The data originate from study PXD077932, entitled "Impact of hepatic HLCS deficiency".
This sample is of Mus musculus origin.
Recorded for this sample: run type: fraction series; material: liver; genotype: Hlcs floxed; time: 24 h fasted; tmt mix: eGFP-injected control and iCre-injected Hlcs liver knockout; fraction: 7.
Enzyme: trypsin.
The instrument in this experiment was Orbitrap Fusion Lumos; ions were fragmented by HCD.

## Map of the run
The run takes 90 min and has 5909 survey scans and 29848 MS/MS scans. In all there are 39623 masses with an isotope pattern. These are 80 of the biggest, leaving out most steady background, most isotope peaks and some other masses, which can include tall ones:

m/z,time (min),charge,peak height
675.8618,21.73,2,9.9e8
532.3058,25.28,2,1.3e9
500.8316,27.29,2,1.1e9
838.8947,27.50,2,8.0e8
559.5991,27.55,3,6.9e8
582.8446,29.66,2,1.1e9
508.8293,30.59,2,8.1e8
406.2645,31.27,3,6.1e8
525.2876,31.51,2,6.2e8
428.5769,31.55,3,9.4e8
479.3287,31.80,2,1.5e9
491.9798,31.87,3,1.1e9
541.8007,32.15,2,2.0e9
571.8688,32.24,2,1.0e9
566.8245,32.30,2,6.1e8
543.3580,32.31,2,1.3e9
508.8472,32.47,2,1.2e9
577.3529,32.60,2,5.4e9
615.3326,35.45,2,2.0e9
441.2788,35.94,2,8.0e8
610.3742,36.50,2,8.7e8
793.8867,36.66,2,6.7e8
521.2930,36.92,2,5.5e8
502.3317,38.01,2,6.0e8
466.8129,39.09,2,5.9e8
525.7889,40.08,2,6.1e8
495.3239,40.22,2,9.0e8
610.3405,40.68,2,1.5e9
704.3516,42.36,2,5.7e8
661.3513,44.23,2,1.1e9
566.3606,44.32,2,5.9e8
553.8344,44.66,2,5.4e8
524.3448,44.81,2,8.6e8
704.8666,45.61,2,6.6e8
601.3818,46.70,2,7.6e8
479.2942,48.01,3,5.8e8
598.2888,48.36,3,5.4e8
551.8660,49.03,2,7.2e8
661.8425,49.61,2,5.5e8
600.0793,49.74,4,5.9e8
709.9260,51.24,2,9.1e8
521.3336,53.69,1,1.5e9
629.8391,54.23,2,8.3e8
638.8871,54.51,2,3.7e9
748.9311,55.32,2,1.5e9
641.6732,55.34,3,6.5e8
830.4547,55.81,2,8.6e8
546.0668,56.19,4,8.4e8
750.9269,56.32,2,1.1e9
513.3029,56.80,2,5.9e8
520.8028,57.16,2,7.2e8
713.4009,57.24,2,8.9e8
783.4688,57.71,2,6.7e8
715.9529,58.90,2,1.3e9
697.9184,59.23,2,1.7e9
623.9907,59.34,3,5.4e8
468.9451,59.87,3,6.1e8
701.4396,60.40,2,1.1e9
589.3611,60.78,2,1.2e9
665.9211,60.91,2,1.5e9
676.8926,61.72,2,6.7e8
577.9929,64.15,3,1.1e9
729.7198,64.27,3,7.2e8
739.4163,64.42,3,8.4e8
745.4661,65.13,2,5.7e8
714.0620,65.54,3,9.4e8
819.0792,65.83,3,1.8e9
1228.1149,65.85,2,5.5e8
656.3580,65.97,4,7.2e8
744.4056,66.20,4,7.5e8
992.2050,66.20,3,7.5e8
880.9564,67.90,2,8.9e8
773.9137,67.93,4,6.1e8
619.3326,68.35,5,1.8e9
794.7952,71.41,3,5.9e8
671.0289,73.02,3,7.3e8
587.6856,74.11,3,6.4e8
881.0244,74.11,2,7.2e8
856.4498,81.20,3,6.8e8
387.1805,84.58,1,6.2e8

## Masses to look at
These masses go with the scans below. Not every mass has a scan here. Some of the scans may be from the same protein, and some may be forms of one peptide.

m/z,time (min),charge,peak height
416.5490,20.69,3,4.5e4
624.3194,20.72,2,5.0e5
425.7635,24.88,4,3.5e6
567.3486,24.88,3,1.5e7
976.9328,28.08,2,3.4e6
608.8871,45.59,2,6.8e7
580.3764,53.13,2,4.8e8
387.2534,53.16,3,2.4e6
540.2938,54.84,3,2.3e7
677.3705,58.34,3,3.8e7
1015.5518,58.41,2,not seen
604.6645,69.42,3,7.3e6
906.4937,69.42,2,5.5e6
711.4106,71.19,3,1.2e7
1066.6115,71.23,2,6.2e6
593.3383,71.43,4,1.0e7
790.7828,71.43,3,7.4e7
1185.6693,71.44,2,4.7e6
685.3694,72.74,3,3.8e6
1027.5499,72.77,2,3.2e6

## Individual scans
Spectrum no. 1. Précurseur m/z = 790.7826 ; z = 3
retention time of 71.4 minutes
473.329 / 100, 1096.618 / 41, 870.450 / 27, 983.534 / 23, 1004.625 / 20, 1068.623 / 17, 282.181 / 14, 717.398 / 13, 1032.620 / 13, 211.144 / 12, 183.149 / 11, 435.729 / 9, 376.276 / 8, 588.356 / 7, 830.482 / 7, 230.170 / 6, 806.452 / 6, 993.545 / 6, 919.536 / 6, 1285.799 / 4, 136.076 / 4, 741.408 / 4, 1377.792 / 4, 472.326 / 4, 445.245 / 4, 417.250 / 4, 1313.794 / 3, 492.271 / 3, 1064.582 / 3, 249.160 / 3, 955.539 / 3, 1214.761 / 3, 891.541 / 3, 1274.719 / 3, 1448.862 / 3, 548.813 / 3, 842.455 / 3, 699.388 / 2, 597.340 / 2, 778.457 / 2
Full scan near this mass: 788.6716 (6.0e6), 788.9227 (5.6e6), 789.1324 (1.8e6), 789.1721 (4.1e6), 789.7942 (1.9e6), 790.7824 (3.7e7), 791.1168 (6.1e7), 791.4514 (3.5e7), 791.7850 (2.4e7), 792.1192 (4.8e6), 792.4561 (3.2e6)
Best candidate: M[+15.9949]LRPLNELLPLAYIEDPK[+229.1629] (95%)
From: Murinoglobulin-1 (Mug1, P28665)
Labelled peaks:
immonium Y	136.076
int. PL-CO	183.149
int. PL	211.144
cleaved tag	230.170
int. PLA	282.181
y1+	376.276
b7++	435.729
int. PLAY	445.245
y2+	473.329
b8++	492.271
b9++	548.813
y3+	588.356
b10++	597.340
y4-H2O+	699.388
y4+	717.398
b6+	741.408
b7-CH4SO+	806.452
y5+	830.482
a7+	842.455
b7+	870.450
b8-CH4SO+	919.536
a8+	955.539
b8+	983.534
y6+	993.545
b9-CH4SO+	1032.620
y7+	1064.582
a9+	1068.623
b9+	1096.618
y9+	1274.719
b12-CH4SO+	1313.794
b12+	1377.792

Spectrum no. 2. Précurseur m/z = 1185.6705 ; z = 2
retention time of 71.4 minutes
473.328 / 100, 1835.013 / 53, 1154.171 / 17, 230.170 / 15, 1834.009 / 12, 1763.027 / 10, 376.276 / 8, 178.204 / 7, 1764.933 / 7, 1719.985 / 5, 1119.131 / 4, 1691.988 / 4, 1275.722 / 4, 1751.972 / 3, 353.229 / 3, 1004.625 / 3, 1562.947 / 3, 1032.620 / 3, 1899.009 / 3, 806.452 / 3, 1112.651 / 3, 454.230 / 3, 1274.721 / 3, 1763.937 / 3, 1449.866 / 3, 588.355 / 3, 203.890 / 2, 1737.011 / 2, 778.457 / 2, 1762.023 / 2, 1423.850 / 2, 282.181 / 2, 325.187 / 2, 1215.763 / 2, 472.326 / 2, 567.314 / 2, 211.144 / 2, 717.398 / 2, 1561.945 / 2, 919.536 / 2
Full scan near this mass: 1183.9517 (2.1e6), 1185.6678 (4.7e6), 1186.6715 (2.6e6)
The same neutral mass as scan 1, in a different charge state and at about the same time. Recurring here: that scan's y1+, y2+, y3+, y4+ and y9+.
Best candidate: M[+15.9949]LRPLNELLPLAYIEDPK[+229.1629] (80%)
From: Murinoglobulin-1 (Mug1, P28665), if the peptide is right
Labelled peaks:
cleaved tag	230.170
int. PLA	282.181
int. PLN	325.187
b3-CH4SO+	353.229
y1+	376.276
int. PLNE	454.230
y2+	473.328
int. PLNEL	567.314
y3+	588.355
y4+	717.398
b7-CH4SO+	806.452
b8-CH4SO+	919.536
b9-CH4SO+	1032.620
y9+	1274.721
y9+ isotope	1275.722
b16-CH4SO+	1834.009

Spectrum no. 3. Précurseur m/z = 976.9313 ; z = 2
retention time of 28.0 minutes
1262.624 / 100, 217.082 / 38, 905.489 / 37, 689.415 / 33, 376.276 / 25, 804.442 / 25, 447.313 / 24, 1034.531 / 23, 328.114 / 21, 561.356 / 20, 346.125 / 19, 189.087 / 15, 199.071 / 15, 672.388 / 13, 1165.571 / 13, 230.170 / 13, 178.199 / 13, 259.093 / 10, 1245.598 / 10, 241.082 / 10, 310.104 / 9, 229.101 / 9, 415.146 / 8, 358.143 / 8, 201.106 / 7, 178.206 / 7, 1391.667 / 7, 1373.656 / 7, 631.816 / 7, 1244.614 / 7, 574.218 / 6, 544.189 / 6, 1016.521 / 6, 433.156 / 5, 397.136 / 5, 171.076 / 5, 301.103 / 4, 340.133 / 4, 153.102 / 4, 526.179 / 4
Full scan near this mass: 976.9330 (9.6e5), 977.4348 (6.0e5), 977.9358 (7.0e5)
Best candidate: SEESEEPMETDQNAK[+229.1629] (99%)
From: Heat shock 70 kDa protein 4 (Hspa4, Q61316)
Labelled peaks:
a2+	189.087
b2-H2O+	199.071
int. PM-CO	201.106
b2+	217.082
int. PM	229.101
cleaved tag	230.170
int. EE-H2O	241.082
int. EE	259.093
b3-H2O+	328.114
int. EPM-H2O	340.133
b3+	346.125
int. EPM	358.143
y1+	376.276
b4-H2O+	415.146
b4+	433.156
y2+	447.313
b5-H2O+	544.189
y3+	561.356
int. PMETD	574.218
y9++	631.816
y4-NH3+	672.388
y4+	689.415
y5+	804.442
y6+	905.489
y7-H2O+	1016.521
y7+	1034.531
y8+	1165.571
y9-H2O+	1244.614
y9-NH3+	1245.598
y9+	1262.624
y10-H2O+	1373.656
y10+	1391.667

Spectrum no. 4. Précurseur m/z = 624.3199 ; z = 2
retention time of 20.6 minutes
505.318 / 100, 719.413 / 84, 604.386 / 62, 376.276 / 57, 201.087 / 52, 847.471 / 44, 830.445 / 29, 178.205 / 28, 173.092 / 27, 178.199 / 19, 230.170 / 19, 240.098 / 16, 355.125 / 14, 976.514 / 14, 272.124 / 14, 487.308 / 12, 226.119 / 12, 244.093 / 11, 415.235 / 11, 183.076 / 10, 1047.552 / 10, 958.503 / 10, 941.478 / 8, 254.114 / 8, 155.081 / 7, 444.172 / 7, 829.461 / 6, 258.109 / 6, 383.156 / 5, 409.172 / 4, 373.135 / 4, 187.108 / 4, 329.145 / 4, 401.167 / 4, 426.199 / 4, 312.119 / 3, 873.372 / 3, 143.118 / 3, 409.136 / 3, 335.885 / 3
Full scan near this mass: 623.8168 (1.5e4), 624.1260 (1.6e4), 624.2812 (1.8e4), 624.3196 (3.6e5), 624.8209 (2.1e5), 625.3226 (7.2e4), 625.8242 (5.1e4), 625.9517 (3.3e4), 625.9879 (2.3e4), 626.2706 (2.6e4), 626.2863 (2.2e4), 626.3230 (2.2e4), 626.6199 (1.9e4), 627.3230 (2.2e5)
Best candidate: EAAEQDVEK[+229.1629] (99%)
From: Large ribosomal subunit protein eL13 (Rpl13, P47963)
Labelled peaks:
a2+	173.092
b2-H2O+	183.076
b2+	201.087
cleaved tag	230.170
int. EQ-H2O	240.098
int. QD	244.093
b3-H2O+	254.114
int. EQ	258.109
b3+	272.124
int. AEQ	329.145
int. EQD-H2O	355.125
int. EQD	373.135
y1+	376.276
b4-H2O+	383.156
b4+	401.167
y5-H2O++	415.235
int. AEQD	444.172
y2-H2O+	487.308
y2+	505.318
y3+	604.386
y4+	719.413
y5-H2O+	829.461
y5-NH3+	830.445
y5+	847.471
y6-H2O+	958.503
y6+	976.514
y7+	1047.552

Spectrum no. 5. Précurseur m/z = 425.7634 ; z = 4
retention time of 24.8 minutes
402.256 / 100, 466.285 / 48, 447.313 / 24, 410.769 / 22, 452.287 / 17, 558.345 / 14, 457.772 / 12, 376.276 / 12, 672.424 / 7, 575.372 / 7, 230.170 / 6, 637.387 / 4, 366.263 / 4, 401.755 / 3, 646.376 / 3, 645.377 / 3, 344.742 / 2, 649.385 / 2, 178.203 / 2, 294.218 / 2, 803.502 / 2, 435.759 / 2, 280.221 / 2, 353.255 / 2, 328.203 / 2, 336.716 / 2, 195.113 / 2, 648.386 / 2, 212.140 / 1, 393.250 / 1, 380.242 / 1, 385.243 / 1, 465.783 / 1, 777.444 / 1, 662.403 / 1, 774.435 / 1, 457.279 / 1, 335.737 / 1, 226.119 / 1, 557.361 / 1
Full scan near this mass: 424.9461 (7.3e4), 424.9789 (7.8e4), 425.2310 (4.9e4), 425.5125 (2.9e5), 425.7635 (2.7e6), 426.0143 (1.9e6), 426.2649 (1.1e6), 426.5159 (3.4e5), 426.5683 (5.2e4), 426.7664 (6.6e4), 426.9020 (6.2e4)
Best candidate: [+229.1629]-K[+229.1629]TDQPPQAK[+229.1629] (99%)
From: Heat shock 70 kDa protein 4 (Hspa4, Q61316)
Labelled peaks:
int. PP	195.113
int. QP	226.119
cleaved tag	230.170
b1++	294.218
y4-NH3++	328.203
b2-H2O++	335.737
y4++	336.716
b2++	344.742
y1+	376.276
y5++	385.243
b3-H2O++	393.250
b3++	402.256
y2+	447.313
b4-H2O++	457.279
b4-NH3++	457.772
b4++	466.285
y3-H2O+	557.361
y3-NH3+	558.345
y3+	575.372
y4+	672.424
b3+	803.502

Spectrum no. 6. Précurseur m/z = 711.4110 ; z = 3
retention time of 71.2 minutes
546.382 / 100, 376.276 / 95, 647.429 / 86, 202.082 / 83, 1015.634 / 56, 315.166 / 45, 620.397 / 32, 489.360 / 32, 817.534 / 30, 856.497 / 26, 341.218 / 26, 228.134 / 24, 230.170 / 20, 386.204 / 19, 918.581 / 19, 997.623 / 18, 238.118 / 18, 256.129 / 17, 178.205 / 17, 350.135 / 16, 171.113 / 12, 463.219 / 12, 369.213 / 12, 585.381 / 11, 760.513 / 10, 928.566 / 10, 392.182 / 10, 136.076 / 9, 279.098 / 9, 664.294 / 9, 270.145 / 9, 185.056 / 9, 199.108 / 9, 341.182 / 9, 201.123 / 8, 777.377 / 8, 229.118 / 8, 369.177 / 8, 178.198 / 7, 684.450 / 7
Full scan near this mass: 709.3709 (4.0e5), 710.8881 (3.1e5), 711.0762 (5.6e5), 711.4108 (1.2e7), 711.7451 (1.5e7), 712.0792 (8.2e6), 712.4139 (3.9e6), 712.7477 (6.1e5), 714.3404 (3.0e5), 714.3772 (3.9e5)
Best candidate: SNLAYDIVQLPTGLTGIK[+229.1629] (99%)
From: Heat shock 70 kDa protein 4 (Hspa4, Q61316)
Labelled peaks:
immonium Y	136.076
int. GL	171.113
b2-NH3+	185.056
int. PT	199.108
int. DI-CO	201.123
b2+	202.082
int. NL	228.134
int. DI	229.118
cleaved tag	230.170
int. PTG-H2O	238.118
int. PTG	256.129
int. YD	279.098
b3+	315.166
int. IVQ	341.218
int. AYD	350.135
b4-NH3+	369.177
int. LPTG	369.213
y1+	376.276
b4+	386.204
int. YDI	392.182
int. LAYD	463.219
y2+	489.360
y3+	546.382
y4+	647.429
b6+	664.294
y5+	760.513
b7+	777.377
y6+	817.534
y7+	918.581
y8-H2O+	997.623
y8+	1015.634

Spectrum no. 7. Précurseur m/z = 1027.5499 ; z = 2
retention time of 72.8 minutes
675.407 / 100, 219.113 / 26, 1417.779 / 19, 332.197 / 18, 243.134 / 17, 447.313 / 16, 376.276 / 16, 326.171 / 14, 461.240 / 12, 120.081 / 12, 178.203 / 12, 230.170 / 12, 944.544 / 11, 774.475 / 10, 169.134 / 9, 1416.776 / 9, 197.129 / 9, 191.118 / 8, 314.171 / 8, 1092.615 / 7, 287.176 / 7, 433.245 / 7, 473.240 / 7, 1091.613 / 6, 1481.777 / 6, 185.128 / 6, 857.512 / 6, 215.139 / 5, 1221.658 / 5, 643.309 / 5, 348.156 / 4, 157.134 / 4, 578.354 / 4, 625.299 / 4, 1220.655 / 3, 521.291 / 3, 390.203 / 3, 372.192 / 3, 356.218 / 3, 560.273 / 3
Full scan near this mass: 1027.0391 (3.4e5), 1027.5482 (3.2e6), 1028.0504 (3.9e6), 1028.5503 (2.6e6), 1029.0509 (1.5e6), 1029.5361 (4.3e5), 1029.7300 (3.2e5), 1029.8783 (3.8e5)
Best candidate: FALEIPVEFSM[+15.9949]VPMAK[+229.1629] (95%)
From: Murinoglobulin-1 (Mug1, P28665)
Labelled peaks:
immonium F	120.081
int. AL-CO	157.134
int. PV-CO	169.134
int. AL	185.128
a2+	191.118
int. PV	197.129
int. LE-CO	215.139
b2+	219.113
cleaved tag	230.170
int. LE	243.134
int. ALE	314.171
int. PVE	326.171
b3+	332.197
int. LEI	356.218
y1+	376.276
a4+	433.245
y2+	447.313
b4+	461.240
int. PVEF	473.240
int. PVEFS	560.273
y3+	578.354
y4+	675.407
y5+	774.475
y6-CH4SO+	857.512
y7-CH4SO+	944.544
y8-CH4SO+	1091.613
y8-CH4SO+ isotope	1092.615
y9-CH4SO+	1220.655
y11-CH4SO+	1416.776

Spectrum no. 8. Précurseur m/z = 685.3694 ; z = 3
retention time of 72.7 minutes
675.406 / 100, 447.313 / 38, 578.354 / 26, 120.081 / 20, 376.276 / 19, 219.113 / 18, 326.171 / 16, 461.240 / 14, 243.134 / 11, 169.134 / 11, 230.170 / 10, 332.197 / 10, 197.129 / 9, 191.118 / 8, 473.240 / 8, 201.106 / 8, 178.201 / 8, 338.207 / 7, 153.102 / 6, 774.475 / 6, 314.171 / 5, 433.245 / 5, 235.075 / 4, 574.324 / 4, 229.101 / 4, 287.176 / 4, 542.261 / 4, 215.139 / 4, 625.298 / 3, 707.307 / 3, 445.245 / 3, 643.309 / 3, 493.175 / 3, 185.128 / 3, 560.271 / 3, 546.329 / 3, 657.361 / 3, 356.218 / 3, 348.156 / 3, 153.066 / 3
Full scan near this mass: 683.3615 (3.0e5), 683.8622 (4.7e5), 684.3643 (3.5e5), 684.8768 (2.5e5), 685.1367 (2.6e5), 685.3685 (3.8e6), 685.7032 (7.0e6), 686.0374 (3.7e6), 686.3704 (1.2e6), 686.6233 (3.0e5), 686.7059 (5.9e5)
The same neutral mass as scan 7, in a different charge state and at about the same time. Shared peaks include that scan's b2+, b3+, b4+, y1+, y2+, y3+, y4+ and y5+.
Best candidate: FALEIPVEFSM[+15.9949]VPMAK[+229.1629] (95%)
From: Murinoglobulin-1 (Mug1, P28665)
Labelled peaks:
immonium F	120.081
int. PV-CO	169.134
int. AL	185.128
a2+	191.118
int. PV	197.129
int. PM-CO	201.106
int. LE-CO	215.139
b2+	219.113
int. PM	229.101
cleaved tag	230.170
int. SM[+15.9949]	235.075
int. LE	243.134
int. ALE	314.171
int. PVE	326.171
b3+	332.197
y4++	338.207
int. LEI	356.218
y1+	376.276
a4+	433.245
y2+	447.313
b4+	461.240
int. PVEF	473.240
a5+	546.329
int. PVEFS	560.271
b5+	574.324
y3+	578.354
y4+	675.406
int. PVEFSM[+15.9949]	707.307
y5+	774.475

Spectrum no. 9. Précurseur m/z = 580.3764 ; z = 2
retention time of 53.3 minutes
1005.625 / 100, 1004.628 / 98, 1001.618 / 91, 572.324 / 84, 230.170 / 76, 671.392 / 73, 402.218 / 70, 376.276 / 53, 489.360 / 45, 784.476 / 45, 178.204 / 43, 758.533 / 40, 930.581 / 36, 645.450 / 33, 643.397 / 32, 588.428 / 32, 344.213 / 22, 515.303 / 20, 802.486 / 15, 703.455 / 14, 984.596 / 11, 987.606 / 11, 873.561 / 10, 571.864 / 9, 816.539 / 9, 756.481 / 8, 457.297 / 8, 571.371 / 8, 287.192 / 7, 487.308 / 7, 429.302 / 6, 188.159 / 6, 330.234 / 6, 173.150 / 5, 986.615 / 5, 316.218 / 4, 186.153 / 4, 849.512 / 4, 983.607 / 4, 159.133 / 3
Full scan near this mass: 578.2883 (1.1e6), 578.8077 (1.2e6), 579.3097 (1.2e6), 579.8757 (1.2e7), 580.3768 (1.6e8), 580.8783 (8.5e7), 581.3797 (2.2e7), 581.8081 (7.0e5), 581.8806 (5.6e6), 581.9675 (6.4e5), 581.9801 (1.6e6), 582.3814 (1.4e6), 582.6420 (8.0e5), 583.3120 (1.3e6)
Best candidate: [+229.1629]-GDLGVLK[+229.1629] (99%)
From: Murinoglobulin-1 (Mug1, P28665) (or a close relative)
Labelled peaks:
cleaved tag	230.170
b1+	287.192
y1+	376.276
b2+	402.218
a3+	487.308
y2+	489.360
b3+	515.303
precursor-H2O++	571.371
precursor-NH3++	571.864
b4+	572.324
y3+	588.428
a5+	643.397
y4+	645.450
b5+	671.392
a6+	756.481
y5+	758.533
b6+	784.476
y6+	873.561

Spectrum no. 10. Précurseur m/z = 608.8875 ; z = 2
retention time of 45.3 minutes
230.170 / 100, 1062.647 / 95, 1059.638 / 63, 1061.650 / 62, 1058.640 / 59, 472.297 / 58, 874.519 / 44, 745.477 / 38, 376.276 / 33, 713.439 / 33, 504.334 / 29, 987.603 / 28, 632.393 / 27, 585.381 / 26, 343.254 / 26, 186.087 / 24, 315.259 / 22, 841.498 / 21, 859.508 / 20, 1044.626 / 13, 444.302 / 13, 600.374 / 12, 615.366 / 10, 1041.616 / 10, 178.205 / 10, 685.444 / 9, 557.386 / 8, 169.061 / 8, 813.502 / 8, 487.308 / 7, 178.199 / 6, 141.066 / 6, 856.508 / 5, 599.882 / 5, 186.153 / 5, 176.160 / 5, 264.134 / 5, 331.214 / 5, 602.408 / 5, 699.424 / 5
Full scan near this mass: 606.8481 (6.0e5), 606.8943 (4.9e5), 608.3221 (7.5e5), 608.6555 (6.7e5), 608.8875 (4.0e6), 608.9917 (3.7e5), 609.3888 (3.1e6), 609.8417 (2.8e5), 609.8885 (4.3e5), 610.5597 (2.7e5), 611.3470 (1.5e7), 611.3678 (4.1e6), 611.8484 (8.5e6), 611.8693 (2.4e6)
Best candidate: [+229.1629]-IELNAAK[+229.1629] (15%); else [+229.1629]-ILENAAK[+229.1629] (10%)
The order of two neighbouring residues is in doubt.
Labelled peaks, taking the likeliest candidate:
cleaved tag	230.170
a1+	315.259
b1+	343.254
y1+	376.276
a2+	444.302
b2+	472.297
a3+	557.386
b3+	585.381
precursor-H2O++	599.882
precursor-NH3++	600.374
y4-NH3+	615.366
y4+	632.393
b4+	699.424
y5+	745.477
a6+	813.502
b6+	841.498
y6-H2O+	856.508
y6+	874.519

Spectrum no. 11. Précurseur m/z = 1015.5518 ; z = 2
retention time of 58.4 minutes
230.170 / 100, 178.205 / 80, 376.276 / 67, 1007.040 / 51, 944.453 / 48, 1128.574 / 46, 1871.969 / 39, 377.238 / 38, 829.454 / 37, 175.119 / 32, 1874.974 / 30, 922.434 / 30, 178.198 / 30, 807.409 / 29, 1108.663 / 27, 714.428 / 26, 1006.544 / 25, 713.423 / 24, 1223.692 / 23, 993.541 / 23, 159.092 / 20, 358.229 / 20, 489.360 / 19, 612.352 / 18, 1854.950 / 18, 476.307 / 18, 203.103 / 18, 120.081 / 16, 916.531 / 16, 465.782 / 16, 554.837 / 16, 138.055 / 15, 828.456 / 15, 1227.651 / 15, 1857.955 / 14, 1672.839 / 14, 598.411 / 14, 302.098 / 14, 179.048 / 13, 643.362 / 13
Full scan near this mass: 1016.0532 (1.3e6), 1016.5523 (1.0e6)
Best candidate: [+229.1629]-FVSEDDRNTFTLK[+229.1629] (99%)
From: Heat shock 70 kDa protein 4 (Hspa4, Q61316)
Labelled peaks:
immonium F	120.081
cleaved tag	230.170
y1+	376.276
b1+	377.238
b2+	476.307
y2+	489.360
y7++	554.837
y8++	612.352
b5+	807.409
b6+	922.434
precursor-H2O++	1006.544
precursor-NH3++	1007.040
y7+	1108.663
y8+	1223.692

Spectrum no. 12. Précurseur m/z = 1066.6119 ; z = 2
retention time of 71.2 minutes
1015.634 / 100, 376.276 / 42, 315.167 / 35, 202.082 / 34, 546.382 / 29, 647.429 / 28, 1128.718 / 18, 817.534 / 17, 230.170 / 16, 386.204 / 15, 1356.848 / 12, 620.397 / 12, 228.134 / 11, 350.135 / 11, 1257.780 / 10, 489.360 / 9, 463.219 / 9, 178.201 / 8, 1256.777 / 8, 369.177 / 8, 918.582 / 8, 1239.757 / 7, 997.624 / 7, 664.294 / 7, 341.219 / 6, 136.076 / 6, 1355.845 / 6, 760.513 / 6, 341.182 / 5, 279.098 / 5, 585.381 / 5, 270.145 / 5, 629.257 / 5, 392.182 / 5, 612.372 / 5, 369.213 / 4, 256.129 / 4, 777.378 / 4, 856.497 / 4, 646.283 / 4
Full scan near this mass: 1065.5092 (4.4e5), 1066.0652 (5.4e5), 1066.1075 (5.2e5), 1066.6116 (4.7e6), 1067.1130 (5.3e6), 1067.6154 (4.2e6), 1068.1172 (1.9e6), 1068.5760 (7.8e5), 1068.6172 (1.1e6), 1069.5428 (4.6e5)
Same neutral mass as scan 6, at another charge and at about the same time. Recurring here: that scan's y1+, y2+, y3+, y4+, y5+, y6+, y7+ and y8+.
Best candidate: SNLAYDIVQLPTGLTGIK[+229.1629] (99%)
From: Heat shock 70 kDa protein 4 (Hspa4, Q61316)
Labelled peaks:
immonium Y	136.076
b2+	202.082
int. NL	228.134
cleaved tag	230.170
int. PTG	256.129
int. YD	279.098
b3+	315.167
int. IVQ	341.219
int. AYD	350.135
b4-NH3+	369.177
int. LPTG	369.213
y1+	376.276
b4+	386.204
int. YDI	392.182
int. LAYD	463.219
y2+	489.360
y3+	546.382
b6-H2O+	646.283
y4+	647.429
b6+	664.294
y5+	760.513
b7+	777.378
y6+	817.534
y7+	918.582
y8-H2O+	997.624
y8+	1015.634
y9+	1128.718
y10-NH3+	1239.757
y10+	1256.777
y10+ isotope	1257.780
y11+	1355.845

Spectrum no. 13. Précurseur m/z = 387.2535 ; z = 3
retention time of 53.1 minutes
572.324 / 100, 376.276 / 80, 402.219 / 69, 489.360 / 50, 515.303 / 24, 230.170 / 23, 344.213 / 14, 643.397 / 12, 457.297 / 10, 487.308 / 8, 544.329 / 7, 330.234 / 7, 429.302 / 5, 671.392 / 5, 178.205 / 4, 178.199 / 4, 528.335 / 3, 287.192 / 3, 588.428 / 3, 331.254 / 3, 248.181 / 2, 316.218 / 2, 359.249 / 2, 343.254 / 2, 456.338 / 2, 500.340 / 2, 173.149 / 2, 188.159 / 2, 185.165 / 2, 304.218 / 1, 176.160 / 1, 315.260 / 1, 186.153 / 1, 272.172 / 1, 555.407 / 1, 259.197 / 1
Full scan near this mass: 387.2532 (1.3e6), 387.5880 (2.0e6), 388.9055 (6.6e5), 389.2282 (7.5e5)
Same neutral mass as scan 9, in a different charge state and at about the same time. Recurring here: scan 9's b1+, b2+, b3+, b4+, b5+, y1+, y2+ and y3+.
Best candidate: [+229.1629]-GDLGVLK[+229.1629] (99%)
From: Murinoglobulin-1 (Mug1, P28665) (or a close relative)
Labelled peaks:
cleaved tag	230.170
a1+	259.197
b1+	287.192
y1-NH3+	359.249
y1+	376.276
b2+	402.219
a3+	487.308
y2+	489.360
b3+	515.303
a4+	544.329
b4+	572.324
y3+	588.428
a5+	643.397
b5+	671.392

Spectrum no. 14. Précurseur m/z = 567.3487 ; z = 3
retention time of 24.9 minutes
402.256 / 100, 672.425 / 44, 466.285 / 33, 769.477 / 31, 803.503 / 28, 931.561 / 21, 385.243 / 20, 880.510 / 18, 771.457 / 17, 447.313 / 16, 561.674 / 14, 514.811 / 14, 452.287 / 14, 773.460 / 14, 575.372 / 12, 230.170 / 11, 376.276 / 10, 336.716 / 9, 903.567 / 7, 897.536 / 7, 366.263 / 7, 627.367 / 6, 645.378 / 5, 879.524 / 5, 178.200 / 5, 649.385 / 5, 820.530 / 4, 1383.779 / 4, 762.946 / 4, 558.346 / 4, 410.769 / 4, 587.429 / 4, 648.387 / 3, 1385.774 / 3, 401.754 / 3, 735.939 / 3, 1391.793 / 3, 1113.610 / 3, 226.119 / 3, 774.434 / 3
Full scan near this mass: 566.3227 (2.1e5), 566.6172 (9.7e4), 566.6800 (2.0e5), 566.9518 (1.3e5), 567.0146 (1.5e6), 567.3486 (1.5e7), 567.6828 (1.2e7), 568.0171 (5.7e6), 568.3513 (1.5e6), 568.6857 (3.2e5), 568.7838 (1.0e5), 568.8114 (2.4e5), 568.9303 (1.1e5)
The same neutral mass as scan 5, at another charge and at about the same time. Shared peaks include scan 5's b3++, b4++, y1+, y2+, y3+, y4+, y4++ and y5++.
Best candidate: [+229.1629]-K[+229.1629]TDQPPQAK[+229.1629] (99%)
From: Heat shock 70 kDa protein 4 (Hspa4, Q61316)
Labelled peaks:
int. QP	226.119
cleaved tag	230.170
y4++	336.716
y1+	376.276
y5++	385.243
b3++	402.256
y2+	447.313
b4++	466.285
b5++	514.811
y3-NH3+	558.346
precursor-NH3+++	561.674
y3+	575.372
b1+	587.429
b7++	627.367
y4+	672.425
y5+	769.477
b3+	803.503
y6-NH3+	880.510
y6+	897.536
a4+	903.567
b4+	931.561
y8+	1113.610

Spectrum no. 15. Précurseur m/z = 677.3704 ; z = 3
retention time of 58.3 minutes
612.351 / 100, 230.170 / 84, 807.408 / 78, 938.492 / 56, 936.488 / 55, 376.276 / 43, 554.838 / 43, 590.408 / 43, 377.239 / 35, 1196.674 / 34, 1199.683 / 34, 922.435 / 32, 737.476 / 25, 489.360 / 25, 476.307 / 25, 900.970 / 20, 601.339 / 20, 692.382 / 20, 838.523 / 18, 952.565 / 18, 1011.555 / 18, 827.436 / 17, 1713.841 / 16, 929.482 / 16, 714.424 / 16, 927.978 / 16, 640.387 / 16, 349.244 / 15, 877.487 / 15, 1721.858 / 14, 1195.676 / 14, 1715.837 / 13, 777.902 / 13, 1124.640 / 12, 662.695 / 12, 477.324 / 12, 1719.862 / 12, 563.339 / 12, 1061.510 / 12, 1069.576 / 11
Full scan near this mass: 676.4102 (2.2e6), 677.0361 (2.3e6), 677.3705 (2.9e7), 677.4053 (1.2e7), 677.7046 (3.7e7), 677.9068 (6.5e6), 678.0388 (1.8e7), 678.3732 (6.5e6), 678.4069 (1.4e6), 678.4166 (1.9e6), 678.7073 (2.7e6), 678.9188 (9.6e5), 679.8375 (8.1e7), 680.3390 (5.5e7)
The same neutral mass as scan 11, at another charge and at about the same time. The peaks in common include that scan's b1+, b2+, b5+, b6+, y1+, y2+, y7++ and y8++.
Best candidate: [+229.1629]-FVSEDDRNTFTLK[+229.1629] (99%)
From: Heat shock 70 kDa protein 4 (Hspa4, Q61316)
Labelled peaks:
cleaved tag	230.170
a1+	349.244
y1+	376.276
b1+	377.239
b2+	476.307
y2+	489.360
y7++	554.838
b3+	563.339
y3+	590.408
y8++	612.351
b4+	692.382
y4+	737.476
y11++	777.902
b5+	807.408
y12++	827.436
y5+	838.523
b6+	922.435
y6+	952.565
b7-NH3+	1061.510

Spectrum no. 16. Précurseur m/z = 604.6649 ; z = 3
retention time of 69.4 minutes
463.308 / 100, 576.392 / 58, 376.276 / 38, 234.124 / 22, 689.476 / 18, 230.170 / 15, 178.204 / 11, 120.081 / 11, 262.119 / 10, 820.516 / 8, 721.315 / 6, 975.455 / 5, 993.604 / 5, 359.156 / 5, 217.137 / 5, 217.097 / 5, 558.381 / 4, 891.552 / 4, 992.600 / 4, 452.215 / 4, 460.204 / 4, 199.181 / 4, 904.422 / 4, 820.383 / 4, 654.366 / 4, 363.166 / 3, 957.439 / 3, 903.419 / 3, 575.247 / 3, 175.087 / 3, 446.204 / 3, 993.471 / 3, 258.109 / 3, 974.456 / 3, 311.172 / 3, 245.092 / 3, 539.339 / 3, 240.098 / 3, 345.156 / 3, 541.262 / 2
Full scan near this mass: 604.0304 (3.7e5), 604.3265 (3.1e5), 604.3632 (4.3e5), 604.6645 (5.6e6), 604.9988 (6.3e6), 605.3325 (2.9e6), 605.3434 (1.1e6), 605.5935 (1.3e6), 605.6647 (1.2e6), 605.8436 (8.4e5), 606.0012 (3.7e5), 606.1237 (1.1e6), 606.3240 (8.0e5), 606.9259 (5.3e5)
Best candidate: NFTTEQVTAMLLSK[+229.1629] (99%)
From: Heat shock 70 kDa protein 4 (Hspa4, Q61316)
Labelled peaks:
immonium F	120.081
cleaved tag	230.170
a2+	234.124
int. EQ-H2O	240.098
b2-NH3+	245.092
int. EQ	258.109
b2+	262.119
b3-H2O+	345.156
int. TEQ	359.156
b3+	363.166
y1+	376.276
b4-H2O+	446.204
int. TTEQ	460.204
y2+	463.308
y3-H2O+	558.381
b5-H2O+	575.247
y3+	576.392
y4+	689.476
b6+	721.315
b7+	820.383
y5+	820.516
y6+	891.552
b8-H2O+	903.419
b8-H2O+ isotope	904.422
b9-H2O+	974.456
y7+	992.600
y7+ isotope	993.604

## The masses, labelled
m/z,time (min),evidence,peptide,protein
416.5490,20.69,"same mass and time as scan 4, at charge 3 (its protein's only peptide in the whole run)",EAAEQDVEK[+229.1629],Rpl13 (rests on one peptide)
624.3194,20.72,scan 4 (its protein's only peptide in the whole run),EAAEQDVEK[+229.1629],Rpl13 (rests on one peptide)
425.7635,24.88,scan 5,[+229.1629]-K[+229.1629]TDQPPQAK[+229.1629],Hspa4
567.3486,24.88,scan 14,[+229.1629]-K[+229.1629]TDQPPQAK[+229.1629],Hspa4
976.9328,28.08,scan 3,SEESEEPMETDQNAK[+229.1629],Hspa4
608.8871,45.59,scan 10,[+229.1629]-IELNAAK[+229.1629] (only a guess),-
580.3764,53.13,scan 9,[+229.1629]-GDLGVLK[+229.1629],Mug1 (or a close relative)
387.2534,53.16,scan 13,[+229.1629]-GDLGVLK[+229.1629],Mug1 (or a close relative)
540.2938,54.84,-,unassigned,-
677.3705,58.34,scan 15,[+229.1629]-FVSEDDRNTFTLK[+229.1629],Hspa4
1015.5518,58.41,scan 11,[+229.1629]-FVSEDDRNTFTLK[+229.1629],Hspa4
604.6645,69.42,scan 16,NFTTEQVTAMLLSK[+229.1629],Hspa4
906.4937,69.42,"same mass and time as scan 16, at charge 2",NFTTEQVTAMLLSK[+229.1629],Hspa4
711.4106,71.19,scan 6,SNLAYDIVQLPTGLTGIK[+229.1629],Hspa4
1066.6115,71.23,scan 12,SNLAYDIVQLPTGLTGIK[+229.1629],Hspa4
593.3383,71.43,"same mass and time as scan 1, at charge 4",M[+15.9949]LRPLNELLPLAYIEDPK[+229.1629],Mug1
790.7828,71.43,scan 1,M[+15.9949]LRPLNELLPLAYIEDPK[+229.1629],Mug1
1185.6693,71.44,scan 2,M[+15.9949]LRPLNELLPLAYIEDPK[+229.1629] (uncertain),"Mug1, if the peptide is right"
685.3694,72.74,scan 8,FALEIPVEFSM[+15.9949]VPMAK[+229.1629],Mug1
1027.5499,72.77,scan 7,FALEIPVEFSM[+15.9949]VPMAK[+229.1629],Mug1

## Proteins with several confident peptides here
- Scans 1, 7, 8, 9 and 13: 3 peptides of Murinoglobulin-1 (Mug1, P28665). These scans cover residues 154-171, 475-481 and 516-531 of its 1476 residues. 1 of the peptides could also come from a close relative. Scan 2 may belong here too.
- Scans 3, 5, 6, 11, 12, 14, 15 and 16: 5 peptides of Heat shock 70 kDa protein 4 (Hspa4, Q61316). These scans cover residues 85-102, 111-124, 503-517, 562-570 and 640-652 of its 841 residues.